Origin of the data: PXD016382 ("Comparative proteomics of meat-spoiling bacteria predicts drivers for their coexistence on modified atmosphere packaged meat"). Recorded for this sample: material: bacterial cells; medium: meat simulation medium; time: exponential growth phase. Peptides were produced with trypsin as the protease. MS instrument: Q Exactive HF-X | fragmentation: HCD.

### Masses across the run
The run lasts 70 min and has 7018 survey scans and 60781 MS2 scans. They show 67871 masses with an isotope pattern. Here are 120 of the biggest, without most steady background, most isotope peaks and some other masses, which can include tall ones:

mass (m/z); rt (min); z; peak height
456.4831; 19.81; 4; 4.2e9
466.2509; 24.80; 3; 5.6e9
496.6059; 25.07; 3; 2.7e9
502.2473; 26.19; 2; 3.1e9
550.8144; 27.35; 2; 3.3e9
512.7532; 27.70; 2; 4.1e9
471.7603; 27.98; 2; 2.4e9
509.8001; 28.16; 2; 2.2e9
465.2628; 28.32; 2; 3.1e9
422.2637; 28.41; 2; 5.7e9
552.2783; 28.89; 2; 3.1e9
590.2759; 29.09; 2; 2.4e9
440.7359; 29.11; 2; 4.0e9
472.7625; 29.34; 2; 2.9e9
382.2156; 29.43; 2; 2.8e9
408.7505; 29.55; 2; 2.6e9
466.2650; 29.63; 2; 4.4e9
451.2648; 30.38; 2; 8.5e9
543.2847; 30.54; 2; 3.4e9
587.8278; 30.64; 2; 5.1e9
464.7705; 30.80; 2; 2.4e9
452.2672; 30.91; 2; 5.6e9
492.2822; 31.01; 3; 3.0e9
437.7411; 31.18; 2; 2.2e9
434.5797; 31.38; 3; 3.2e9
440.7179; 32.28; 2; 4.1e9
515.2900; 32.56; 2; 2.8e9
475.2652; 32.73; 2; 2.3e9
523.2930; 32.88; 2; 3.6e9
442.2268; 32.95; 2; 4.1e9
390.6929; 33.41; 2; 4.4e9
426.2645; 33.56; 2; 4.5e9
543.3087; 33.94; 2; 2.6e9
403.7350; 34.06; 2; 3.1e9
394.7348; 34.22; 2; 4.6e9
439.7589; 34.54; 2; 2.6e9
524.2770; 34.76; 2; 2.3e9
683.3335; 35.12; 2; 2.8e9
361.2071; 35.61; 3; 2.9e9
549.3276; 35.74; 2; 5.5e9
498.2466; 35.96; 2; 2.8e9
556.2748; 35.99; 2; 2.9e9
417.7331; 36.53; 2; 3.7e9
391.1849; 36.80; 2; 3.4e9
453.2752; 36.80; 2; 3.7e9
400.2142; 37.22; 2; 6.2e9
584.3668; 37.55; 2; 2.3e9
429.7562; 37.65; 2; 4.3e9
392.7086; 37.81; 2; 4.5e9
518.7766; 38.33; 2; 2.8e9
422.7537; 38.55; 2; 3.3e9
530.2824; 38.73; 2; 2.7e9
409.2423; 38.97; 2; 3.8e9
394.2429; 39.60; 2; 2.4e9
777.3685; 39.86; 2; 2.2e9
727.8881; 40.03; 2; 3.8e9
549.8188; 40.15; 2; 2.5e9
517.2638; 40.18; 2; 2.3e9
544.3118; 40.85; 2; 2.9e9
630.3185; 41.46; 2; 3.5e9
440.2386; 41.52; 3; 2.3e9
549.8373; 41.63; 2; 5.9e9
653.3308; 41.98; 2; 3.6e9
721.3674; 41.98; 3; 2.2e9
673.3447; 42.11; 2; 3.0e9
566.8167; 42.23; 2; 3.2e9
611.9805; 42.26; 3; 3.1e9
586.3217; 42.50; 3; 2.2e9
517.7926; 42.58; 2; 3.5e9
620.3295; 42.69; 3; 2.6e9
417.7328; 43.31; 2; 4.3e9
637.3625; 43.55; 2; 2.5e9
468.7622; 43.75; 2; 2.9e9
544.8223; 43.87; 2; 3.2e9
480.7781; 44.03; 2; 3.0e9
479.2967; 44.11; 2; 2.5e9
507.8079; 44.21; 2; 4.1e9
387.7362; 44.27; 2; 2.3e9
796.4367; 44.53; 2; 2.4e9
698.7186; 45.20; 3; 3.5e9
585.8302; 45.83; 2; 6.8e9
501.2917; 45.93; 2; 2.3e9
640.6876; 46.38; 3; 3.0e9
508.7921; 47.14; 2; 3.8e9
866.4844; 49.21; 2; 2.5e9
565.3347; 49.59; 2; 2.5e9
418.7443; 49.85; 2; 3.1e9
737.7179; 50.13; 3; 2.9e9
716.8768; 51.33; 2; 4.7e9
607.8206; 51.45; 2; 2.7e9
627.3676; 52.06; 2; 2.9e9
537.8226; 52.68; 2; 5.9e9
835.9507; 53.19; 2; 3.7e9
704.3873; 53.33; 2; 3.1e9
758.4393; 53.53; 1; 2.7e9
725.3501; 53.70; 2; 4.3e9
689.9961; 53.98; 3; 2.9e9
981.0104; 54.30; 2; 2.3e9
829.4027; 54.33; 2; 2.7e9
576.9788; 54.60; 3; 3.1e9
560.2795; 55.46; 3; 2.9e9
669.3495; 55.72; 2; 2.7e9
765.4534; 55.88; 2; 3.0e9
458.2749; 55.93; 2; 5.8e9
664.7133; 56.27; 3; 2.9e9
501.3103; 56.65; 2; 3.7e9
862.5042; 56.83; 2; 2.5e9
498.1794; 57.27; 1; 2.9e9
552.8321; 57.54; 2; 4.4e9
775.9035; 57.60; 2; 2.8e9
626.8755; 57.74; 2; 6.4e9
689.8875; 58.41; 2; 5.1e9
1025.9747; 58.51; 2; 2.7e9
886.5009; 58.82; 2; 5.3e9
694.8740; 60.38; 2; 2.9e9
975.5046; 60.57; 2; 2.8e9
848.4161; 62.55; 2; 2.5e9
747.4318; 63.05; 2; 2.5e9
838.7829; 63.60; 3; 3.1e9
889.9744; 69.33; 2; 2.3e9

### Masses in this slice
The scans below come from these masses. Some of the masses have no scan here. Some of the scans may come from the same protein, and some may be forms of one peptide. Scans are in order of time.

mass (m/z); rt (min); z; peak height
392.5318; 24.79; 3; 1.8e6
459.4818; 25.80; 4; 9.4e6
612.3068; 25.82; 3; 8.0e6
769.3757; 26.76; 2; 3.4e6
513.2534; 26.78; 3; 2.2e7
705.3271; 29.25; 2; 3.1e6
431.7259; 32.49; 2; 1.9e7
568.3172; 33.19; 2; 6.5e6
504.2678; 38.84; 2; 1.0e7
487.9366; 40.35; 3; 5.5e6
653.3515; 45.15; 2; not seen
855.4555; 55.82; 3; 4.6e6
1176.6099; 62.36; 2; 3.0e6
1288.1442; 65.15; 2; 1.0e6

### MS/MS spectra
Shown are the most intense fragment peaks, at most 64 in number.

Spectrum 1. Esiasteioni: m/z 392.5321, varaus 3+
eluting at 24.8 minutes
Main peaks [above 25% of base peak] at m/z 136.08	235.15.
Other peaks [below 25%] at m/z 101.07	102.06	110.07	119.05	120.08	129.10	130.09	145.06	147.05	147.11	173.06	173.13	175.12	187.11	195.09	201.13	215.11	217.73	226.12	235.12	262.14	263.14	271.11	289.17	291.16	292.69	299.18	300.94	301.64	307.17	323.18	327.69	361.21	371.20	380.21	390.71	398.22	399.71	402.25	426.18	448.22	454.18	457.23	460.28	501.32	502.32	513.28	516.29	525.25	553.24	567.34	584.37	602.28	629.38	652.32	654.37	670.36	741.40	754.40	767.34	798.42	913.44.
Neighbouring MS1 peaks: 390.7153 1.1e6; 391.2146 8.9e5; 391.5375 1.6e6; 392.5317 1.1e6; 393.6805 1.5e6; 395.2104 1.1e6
ID: YVDGSGHVVDK, probability 99%
Protein: PASTA domain-containing protein (KII88_03800, A0AB35FYF2)
Identified fragments: imm. Y 136.08, a(2) 235.15, y(1) 147.11, y(1)-18 129.10, y(1)-17 130.09, y(9)^2 457.23, y(8)^2 399.71, y(2) 262.14, imm. H 110.07, y(3) 361.21, y(4) 460.28, int. DG 173.06, y(7)^2 371.20, int. GS 145.06, y(9) 913.44, b(2) 263.14, y(9)-18^2 448.22, y(8) 798.42, y(7) 741.40, y(6)^2 327.69, int. VD-28 187.11, y(8)-18^2 390.71, y(5)^2 299.18, int. GH 195.09, int. VD 215.11
Looks chimeric with: RPGSM(+15.99)GAVINR/3 at m/z 391.88, with y(1) 175.12, y(2) 289.17, b(4) 398.22, y(3) 402.25, y(4) 501.32, b(6) 602.28, y(6) 629.38

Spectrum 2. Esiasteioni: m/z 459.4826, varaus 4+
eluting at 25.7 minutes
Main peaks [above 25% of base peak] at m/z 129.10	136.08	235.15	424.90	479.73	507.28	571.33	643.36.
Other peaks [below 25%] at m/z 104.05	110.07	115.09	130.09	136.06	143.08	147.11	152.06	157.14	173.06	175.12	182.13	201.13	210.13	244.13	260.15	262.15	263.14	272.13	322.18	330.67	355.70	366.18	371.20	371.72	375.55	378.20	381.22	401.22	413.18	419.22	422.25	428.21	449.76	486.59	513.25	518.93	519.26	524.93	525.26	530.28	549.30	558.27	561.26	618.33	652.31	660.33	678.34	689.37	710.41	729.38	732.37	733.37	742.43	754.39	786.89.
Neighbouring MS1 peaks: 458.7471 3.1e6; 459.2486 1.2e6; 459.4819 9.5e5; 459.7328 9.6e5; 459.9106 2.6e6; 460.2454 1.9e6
Relative to scan 1, this peptide measures about 659.33 Da heavier. Shared peaks include scan 1's b(2) and y(1). Shifted by that mass, divided by the ion's charge: scan 1's y(8)^2 to 729.38 (y(14)^2 here), y(9)^2 to 786.89 (y(15)^2 here).
ID: YVDGSGHVVDKETTAEK, probability 90%
Protein: PASTA domain-containing protein (KII88_03800, A0AB35FYF2)
Identified fragments: y(1)-18 129.10, imm. Y 136.08, a(2) 235.15, int. VDG 272.13, y(1) 147.11, y(15)^3 isotope 525.26, y(15)^3 524.93, y(15)^2 786.89, y(14)^2 729.38, y(1)-17 130.09, imm. H 110.07, y(5) 549.30, b(2) 263.14, y(14)^3 486.59, y(6) 678.34, y(6)-18^2 330.67, y(6)-18 660.33

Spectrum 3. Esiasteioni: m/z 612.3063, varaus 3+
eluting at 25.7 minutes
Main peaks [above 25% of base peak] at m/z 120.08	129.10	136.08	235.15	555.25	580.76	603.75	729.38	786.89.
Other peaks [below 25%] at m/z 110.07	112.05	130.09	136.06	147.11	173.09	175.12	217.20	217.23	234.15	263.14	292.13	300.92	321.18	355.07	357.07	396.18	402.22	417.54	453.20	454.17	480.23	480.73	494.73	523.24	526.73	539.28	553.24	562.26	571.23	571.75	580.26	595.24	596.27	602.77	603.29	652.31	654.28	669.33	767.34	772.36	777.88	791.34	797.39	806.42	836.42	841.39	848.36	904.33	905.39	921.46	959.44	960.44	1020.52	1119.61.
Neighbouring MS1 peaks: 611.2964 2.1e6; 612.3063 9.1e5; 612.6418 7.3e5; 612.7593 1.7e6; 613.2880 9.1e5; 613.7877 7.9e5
The same neutral mass as scan 2, in a different charge state and at about the same time. Shared peaks include that scan's b(2), y(1), y(14)^2 and y(15)^2.
ID: YVDGSGHVVDKETTAEK, probability 99%
Protein: PASTA domain-containing protein (KII88_03800, A0AB35FYF2)
Identified fragments: imm. Y 136.08, a(2) 235.15, y(15)^2 786.89, y(1)-18 129.10, y(14)^2 729.38, b(2) 263.14, y(1) 147.11, y(16)^2 836.42, y(15)-18^2 777.88, y(9) 1020.52, y(1)-17 130.09, y(8) 921.46, imm. H 110.07, y(10) 1119.61, int. TA 173.09

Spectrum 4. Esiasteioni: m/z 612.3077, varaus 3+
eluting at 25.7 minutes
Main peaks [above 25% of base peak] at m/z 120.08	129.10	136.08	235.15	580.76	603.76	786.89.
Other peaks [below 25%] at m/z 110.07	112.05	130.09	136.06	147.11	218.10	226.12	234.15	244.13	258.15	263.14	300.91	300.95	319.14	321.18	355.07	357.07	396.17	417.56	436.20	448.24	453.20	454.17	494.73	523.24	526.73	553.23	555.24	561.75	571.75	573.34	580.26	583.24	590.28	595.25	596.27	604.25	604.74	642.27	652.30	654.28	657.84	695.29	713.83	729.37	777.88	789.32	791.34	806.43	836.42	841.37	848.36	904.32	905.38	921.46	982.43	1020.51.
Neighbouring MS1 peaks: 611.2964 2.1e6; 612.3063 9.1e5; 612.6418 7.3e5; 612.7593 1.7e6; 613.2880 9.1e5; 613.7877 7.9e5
The same neutral mass as scan 2, in a different charge state and at about the same time. Recurring here: scan 2's b(2), y(1), y(14)^2 and y(15)^2.
ID: YVDGSGHVVDKETTAEK, probability 99%
Protein: PASTA domain-containing protein (KII88_03800, A0AB35FYF2)
Identified fragments: a(2) 235.15, y(15)^2 786.89, imm. Y 136.08, y(1)-18 129.10, y(1) 147.11, b(2) 263.14, y(14)^2 729.37, y(16)^2 836.42, y(15)-18^2 777.88, y(1)-17 130.09, y(8) 921.46, imm. H 110.07, y(7) 806.43, y(2)-18 258.15, int. DK 244.13, y(4) 448.24

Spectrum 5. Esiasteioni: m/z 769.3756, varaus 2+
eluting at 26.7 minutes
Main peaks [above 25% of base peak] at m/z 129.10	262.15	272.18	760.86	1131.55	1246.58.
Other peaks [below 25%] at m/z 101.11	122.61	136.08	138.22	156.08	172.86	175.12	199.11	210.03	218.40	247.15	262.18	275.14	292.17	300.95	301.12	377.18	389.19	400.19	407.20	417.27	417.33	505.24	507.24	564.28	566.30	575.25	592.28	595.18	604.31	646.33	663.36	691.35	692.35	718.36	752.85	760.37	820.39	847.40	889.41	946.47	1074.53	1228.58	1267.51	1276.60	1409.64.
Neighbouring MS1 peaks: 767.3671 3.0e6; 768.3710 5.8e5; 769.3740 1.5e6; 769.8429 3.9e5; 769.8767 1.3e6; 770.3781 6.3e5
ID: KYDGQVENVQDSR, probability 99%
Protein: PASTA domain-containing protein (KII88_03800, A0AB35FYF2)
Identified fragments: y(2) 262.15, y(10) 1131.55, precursor-17^2 760.86, y(11) 1246.58, y(7) 847.40, b(3) 407.20, y(8) 946.47, y(6) 718.36, b(11) 1276.60, y(12) 1409.64, y(4) 505.24, y(1) 175.12, b(6) 691.35, b(2) 292.17, precursor-18^2 760.37, b(7) 820.39, a(5) 564.28, b(5) 592.28, y(3) 377.18, y(5) 604.31, b(5)-17 575.25, a(6) 663.36, imm. Y 136.08, b(3)-18 389.19, y(9) 1074.53, a(1) 101.11, int. DGQV 400.19, b(2)-17 275.14, int. DGQ 301.12, y(11)-18 1228.58

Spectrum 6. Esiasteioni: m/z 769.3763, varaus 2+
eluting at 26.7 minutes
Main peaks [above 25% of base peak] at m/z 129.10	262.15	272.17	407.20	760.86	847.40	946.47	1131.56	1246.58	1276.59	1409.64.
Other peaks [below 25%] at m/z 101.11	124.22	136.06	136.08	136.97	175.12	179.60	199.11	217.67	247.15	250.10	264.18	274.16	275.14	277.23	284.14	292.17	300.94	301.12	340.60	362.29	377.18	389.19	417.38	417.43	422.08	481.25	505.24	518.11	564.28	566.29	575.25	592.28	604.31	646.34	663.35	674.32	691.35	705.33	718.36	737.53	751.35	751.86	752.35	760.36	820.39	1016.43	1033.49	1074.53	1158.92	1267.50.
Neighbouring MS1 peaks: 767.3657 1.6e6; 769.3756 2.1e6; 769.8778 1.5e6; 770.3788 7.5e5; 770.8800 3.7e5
Same precursor as scan 5 and at about the same time. Recurring here: scan 5's y(5), y(6), y(7), y(8), y(9), y(10), y(11) and y(12).
ID: KYDGQVENVQDSR, probability 99%
Protein: PASTA domain-containing protein (KII88_03800, A0AB35FYF2)
Identified fragments: y(2) 262.15, y(11) 1246.58, y(10) 1131.56, precursor-17^2 760.86, y(7) 847.40, b(3) 407.20, y(8) 946.47, y(12) 1409.64, b(11) 1276.59, b(2) 292.17, precursor-18^2 760.36, y(4) 505.24, y(6) 718.36, b(6) 691.35, y(1) 175.12, a(1) 101.11, y(12)^2 705.33, y(3) 377.18, imm. Y 136.08, y(5) 604.31, b(3)-18 389.19, y(9) 1074.53, y(10)^2 566.29, b(5)-17 575.25, b(2)-17 275.14, b(9) 1033.49, b(7) 820.39, b(5) 592.28, b(2)-18 274.16, int. DGQ 301.12, b(6)-17 674.32, a(5) 564.28, a(2) 264.18

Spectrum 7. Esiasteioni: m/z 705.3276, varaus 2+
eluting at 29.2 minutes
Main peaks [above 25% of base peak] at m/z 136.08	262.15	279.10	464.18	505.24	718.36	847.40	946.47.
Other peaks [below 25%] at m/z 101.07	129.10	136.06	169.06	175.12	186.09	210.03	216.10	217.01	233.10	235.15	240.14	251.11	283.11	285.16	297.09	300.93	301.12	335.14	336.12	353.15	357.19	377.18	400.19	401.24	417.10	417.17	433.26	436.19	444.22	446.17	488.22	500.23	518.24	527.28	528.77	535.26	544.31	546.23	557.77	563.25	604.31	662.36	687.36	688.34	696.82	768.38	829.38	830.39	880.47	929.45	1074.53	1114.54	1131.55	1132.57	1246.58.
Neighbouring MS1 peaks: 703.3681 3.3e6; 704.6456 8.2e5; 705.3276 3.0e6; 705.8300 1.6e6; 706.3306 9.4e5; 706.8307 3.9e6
Compared with scan 5, the neutral mass is about 128.10 Da lighter. The peaks in common include scan 5's y(4), y(5), y(6), y(7), y(8), y(9), y(10) and y(11). Moved by the same mass: that scan's b(3) to 279.10 (b(2) here), b(5) to 464.18 (b(4) here), b(6) to 563.25 (b(5) here).
ID: YDGQVENVQDSR, probability 99%
Protein: PASTA domain-containing protein (KII88_03800, A0AB35FYF2)
Identified fragments: y(7) 847.40, y(8) 946.47, imm. Y 136.08, y(2) 262.15, y(6) 718.36, b(2) 279.10, y(4) 505.24, b(4) 464.18, int. GQ 186.09, y(10) 1131.55, a(2) 251.11, y(3) 377.18, y(5) 604.31, int. DGQ 301.12, b(4)-18 446.17, b(3) 336.12, y(1) 175.12, imm. Q 101.07, y(11) 1246.58, a(5) 535.26, int. DGQV 400.19, int. GQV 285.16, a(4) 436.19, y(9)-18^2 528.77, y(4)-17 488.22, y(9) 1074.53, b(5) 563.25, b(5)-17 546.23, y(8)-17 929.45

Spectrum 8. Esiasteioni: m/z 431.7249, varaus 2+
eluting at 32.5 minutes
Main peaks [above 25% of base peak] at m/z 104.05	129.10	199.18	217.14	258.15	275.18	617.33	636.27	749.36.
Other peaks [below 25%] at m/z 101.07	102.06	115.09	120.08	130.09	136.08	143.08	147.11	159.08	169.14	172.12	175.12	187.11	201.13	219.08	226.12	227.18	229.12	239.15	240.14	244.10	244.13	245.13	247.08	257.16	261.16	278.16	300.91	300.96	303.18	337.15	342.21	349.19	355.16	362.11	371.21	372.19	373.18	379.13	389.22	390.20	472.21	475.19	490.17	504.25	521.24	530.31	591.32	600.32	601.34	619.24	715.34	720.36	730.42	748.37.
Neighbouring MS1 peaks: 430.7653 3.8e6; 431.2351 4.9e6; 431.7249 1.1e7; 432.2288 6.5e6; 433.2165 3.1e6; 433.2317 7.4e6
ID: IIDMDQK, probability 99%
Protein: PASTA domain-containing protein (KII88_03800, A0AB35FYF2)
Identified fragments: a(2) 199.18, y(5) 636.27, y(6) 749.36, y(2)-17 258.15, y(2) 275.18, imm. M 104.05, y(1)-18 129.10, y(4) 521.24, b(2) 227.18, y(2)-18 257.16, y(1) 147.11, int. DM 247.08, y(3) 390.20, int. DQ 244.10, y(3)-18 372.19, int. DMD 362.11, imm. Q 101.07, y(1)-17 130.09, int. DM-28 219.08, y(5)-17 619.24, int. IDMD 475.19, int. ID 229.12, y(3)-17 373.18, int. DMDQ 490.17, b(3) 342.21, int. ID-28 201.13

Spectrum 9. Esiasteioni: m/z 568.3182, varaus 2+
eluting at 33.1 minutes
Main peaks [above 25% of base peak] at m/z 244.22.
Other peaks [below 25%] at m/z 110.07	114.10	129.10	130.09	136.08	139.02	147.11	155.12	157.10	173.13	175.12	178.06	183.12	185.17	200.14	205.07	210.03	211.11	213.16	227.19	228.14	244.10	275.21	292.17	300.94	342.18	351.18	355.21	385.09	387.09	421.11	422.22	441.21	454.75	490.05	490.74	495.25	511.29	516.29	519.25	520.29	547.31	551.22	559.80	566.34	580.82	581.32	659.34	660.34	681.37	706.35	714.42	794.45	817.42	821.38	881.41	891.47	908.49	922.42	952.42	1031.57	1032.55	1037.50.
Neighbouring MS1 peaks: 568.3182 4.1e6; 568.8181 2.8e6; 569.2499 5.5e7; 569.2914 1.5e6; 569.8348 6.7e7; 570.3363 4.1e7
ID: NLNIDQYKK, probability 99%
Protein: PASTA domain-containing protein (KII88_03800, A0AB35FYF2)
Identified fragments: a(2) 200.14, y(7) 908.49, b(2) 228.14, y(1)-18 129.10, y(5) 681.37, y(6) 794.45, y(1) 147.11, y(1)-17 130.09, b(3) 342.18, y(7)-17 891.47, y(4) 566.34, y(8)^2 511.29, imm. Y 136.08, y(7)^2 454.75, y(2) 275.21, precursor-17^2 559.80, b(2)-17 211.11

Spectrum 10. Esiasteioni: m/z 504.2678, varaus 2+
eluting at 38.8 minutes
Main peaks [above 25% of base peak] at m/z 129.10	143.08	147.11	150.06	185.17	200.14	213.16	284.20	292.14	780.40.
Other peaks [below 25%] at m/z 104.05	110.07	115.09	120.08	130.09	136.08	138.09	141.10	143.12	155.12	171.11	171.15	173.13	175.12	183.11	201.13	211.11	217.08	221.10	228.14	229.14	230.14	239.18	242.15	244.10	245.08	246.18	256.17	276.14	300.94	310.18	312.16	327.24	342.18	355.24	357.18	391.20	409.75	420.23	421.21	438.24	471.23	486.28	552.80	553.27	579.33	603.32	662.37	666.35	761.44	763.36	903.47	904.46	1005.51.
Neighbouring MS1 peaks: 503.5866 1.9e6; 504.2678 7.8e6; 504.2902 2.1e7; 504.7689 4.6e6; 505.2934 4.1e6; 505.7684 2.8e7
Compared with scan 9, this peptide measures about 128.10 Da lighter. Recurring here: that scan's b(2), b(3) and y(1). Moved by the same mass: scan 9's y(4) to 438.24 (y(3) here), y(5) to 553.27 (y(4) here), y(6) to 666.35 (y(5) here), y(7) to 780.40 (y(6) here).
ID: NLNIDQYK, probability 99%
Protein: PASTA domain-containing protein (KII88_03800, A0AB35FYF2)
Identified fragments: a(2) 200.14, y(1) 147.11, y(6) 780.40, y(1)-18 129.10, b(2) 228.14, y(4) 553.27, y(1)-17 130.09, y(5) 666.35, y(2) 310.18, b(2)-17 211.11, y(3)-17 421.21, y(3) 438.24, imm. Y 136.08, b(3) 342.18, y(3)-18 420.23, int. NIDQ 471.23, int. IDQ 357.18

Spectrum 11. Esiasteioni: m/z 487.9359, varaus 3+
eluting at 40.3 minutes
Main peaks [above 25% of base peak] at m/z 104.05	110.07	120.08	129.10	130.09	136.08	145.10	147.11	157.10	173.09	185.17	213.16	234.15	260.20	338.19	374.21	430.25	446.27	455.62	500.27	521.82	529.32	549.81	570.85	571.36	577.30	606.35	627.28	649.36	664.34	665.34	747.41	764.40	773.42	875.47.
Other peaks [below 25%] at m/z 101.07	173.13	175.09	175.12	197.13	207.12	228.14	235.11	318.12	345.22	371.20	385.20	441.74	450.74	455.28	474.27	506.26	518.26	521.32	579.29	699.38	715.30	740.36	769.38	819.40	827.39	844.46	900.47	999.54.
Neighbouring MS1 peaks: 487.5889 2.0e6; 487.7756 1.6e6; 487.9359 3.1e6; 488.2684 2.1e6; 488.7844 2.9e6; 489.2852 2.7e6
ID: AKLEEAGVSMGEIK, probability 90%
Protein: Phosphoenolpyruvate-protein phosphotransferase (ptsP, A0AB35G1P4)
Identified fragments: y(1)-18 129.10, y(1) 147.11, y(6) 664.34, y(1)-17 130.09, y(2) 260.20, y(4) 446.27, imm. M 104.05, b(7) 699.38

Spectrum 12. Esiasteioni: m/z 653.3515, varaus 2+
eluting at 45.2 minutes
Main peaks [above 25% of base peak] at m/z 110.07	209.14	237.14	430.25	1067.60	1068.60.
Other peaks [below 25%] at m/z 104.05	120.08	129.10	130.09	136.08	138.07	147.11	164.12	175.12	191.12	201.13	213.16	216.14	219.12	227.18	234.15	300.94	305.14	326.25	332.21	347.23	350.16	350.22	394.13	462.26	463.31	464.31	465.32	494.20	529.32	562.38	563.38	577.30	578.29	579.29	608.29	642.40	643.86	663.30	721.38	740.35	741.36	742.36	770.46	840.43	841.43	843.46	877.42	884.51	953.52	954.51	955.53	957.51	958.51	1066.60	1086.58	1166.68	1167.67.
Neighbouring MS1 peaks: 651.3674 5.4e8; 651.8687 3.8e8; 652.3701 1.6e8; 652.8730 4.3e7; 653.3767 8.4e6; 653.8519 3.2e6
ID: AFMANQIVPASR via the M+1 peak, probability 99%
Protein: PASTA domain-containing protein (KII88_03800, A0AB35FYF2)
Identified fragments: y(4) 430.25, y(5) 529.32, y(6) 642.40, b(2) 219.12, y(8) 884.51, a(2) 191.12, b(3) 350.16, y(7) 770.46, imm. F 120.08, imm. M 104.05, y(10) 1086.58, y(1) 175.12, b(6) 663.30

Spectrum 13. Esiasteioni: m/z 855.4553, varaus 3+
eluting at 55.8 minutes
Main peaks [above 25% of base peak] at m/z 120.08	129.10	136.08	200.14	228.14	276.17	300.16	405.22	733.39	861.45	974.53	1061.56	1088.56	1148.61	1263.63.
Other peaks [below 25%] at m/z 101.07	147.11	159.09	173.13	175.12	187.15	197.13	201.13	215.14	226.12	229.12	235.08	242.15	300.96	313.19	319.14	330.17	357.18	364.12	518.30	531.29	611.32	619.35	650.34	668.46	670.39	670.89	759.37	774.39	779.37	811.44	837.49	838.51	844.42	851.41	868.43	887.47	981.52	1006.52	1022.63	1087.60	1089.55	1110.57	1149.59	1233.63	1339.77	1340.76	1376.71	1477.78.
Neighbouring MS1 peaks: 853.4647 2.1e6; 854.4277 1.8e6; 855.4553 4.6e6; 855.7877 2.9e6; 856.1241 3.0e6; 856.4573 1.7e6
ID: TVKPGNDVYLTLDSSLQNTLETR, probability 99%
Protein: PASTA domain-containing protein (KII88_03800, A0AB35FYF2)
Identified fragments: y(7) 861.45, y(6) 733.39, y(11) 1263.63, y(9) 1061.56, y(8) 974.53, y(2) 276.17, imm. Y 136.08, y(10) 1148.61, y(3) 405.22, a(2) 173.13, b(8) 811.44, y(1) 175.12, y(4) 518.30, b(2) 201.13, y(5) 619.35, y(9)^2 531.29, b(10) 1087.60, int. LT 215.14, y(7)-17 844.42, int. TLD 330.17, y(12) 1376.71, int. LT-28 187.15, int. LT-18 197.13, imm. Q 101.07, b(5)^2 242.15, y(13) 1477.78, int. LD 229.12

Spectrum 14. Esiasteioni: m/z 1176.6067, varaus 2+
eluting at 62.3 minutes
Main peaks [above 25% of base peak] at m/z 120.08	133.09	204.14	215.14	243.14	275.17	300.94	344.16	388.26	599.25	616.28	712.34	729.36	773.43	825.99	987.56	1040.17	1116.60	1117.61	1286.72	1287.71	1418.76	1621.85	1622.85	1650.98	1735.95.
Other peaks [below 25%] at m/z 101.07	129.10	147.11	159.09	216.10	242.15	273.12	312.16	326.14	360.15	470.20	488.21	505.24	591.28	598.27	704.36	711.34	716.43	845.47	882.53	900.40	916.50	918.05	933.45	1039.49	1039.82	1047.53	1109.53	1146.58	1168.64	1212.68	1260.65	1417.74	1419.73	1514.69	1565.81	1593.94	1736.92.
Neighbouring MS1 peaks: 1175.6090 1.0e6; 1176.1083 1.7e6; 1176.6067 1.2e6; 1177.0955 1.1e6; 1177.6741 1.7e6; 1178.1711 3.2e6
ID: SGQSQQIGFMGIEAAENTLLAGK via the M+2 peak, probability 99%
Protein: PASTA domain-containing protein (KII88_03800, A0AB35FYF2)
Identified fragments: y(16) isotope 1622.85, y(3) 275.17, b(6) 616.28, b(7) 729.36, y(13) 1286.72, y(2) 204.14, y(11) isotope 1117.61, y(4) 388.26, y(16) 1621.85, imm. F 120.08, b(6)-17 599.25, int. TL 215.14, b(7)-17 712.34, y(11) 1116.60, y(10) 987.56, int. QSQ 344.16, int. IE 243.14, y(1)-18 129.10, b(3) 273.12, imm. Q 101.07, b(5) 488.21, y(14) 1417.74, b(7)-18 711.34, int. QS 216.10, b(4) 360.15, b(6)-18 598.27, y(1) 147.11, y(12)-17 1212.68, b(9) 933.45, y(8) 845.47, y(7) 716.43, int. QI 242.15, b(5)-18 470.20, y(9) 916.50

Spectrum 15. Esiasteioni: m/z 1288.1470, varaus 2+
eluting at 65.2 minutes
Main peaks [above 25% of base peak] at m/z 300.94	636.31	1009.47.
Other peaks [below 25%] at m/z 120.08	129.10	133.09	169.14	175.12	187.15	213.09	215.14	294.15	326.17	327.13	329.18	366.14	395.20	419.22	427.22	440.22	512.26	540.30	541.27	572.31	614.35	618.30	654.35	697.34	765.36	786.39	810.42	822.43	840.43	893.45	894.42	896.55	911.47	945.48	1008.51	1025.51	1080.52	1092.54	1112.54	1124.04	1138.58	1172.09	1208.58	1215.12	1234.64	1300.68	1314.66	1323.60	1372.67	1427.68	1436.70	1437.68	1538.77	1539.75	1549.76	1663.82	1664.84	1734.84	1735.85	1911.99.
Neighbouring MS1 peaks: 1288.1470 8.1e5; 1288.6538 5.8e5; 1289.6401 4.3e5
ID: TINPDLWANLLDQAPFEPGSTM(+15.99)K via the M+1 peak, probability 98%
Protein: PASTA domain-containing protein (KII88_03800, A0AB35FYF2)
Identified fragments: y(6) 636.31, y(9) 1009.47, y(6)-64 572.31, y(9)-64 945.48, y(10) 1080.52, y(12) 1323.60, y(13) 1436.70, y(16) isotope 1735.85, b(2) 215.14, b(6) 654.35, b(3) 329.18, a(2) 187.15, b(5) 541.27, y(18)-18^2 1008.51, b(7)-18 822.43, int. PDL 326.17, y(7) 765.36, b(7) 840.43, y(1)-18 129.10, int. INPD 440.22, y(16) 1734.84, b(11)-17 1234.64, y(14) 1549.76, b(8) 911.47, int. PDLW 512.26, y(3) 395.20, int. NPD 327.13, b(8)-18 893.45, y(6)-18 618.30, y(8)-18 894.42, y(11) 1208.58, y(15) 1663.82, b(9) 1025.51, imm. F 120.08, int. PD 213.09, y(2) 294.15

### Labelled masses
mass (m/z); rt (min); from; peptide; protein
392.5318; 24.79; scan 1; YVDGSGHVVDK; PASTA domain-containing protein (A0AB35FYF2)
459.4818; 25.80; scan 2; YVDGSGHVVDKETTAEK; PASTA domain-containing protein (A0AB35FYF2)
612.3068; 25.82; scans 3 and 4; YVDGSGHVVDKETTAEK; PASTA domain-containing protein (A0AB35FYF2)
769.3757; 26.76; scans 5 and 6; KYDGQVENVQDSR; PASTA domain-containing protein (A0AB35FYF2)
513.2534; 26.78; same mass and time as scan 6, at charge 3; KYDGQVENVQDSR; PASTA domain-containing protein (A0AB35FYF2)
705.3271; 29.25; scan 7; YDGQVENVQDSR; PASTA domain-containing protein (A0AB35FYF2)
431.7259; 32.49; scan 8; IIDMDQK; PASTA domain-containing protein (A0AB35FYF2)
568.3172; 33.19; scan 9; NLNIDQYKK; PASTA domain-containing protein (A0AB35FYF2)
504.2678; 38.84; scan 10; NLNIDQYK; PASTA domain-containing protein (A0AB35FYF2)
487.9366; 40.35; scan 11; AKLEEAGVSMGEIK; ptsP
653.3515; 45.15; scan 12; AFMANQIVPASR via the M+1 peak; PASTA domain-containing protein (A0AB35FYF2)
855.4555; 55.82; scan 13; TVKPGNDVYLTLDSSLQNTLETR; PASTA domain-containing protein (A0AB35FYF2)
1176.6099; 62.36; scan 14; SGQSQQIGFMGIEAAENTLLAGK via the M+2 peak; PASTA domain-containing protein (A0AB35FYF2)
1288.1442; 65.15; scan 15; TINPDLWANLLDQAPFEPGSTM(+15.99)K via the M+1 peak; PASTA domain-containing protein (A0AB35FYF2)

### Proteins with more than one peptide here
- Scans 1, 2, 3, 4, 5, 6, 7, 8, 9, 10, 12, 13, 14 and 15: 11 peptides of PASTA domain-containing protein (KII88_03800, A0AB35FYF2). These scans cover residues 59-70, 109-125, 129-135, 160-168, 208-230, 235-270 and 310-332 of its 726 residues.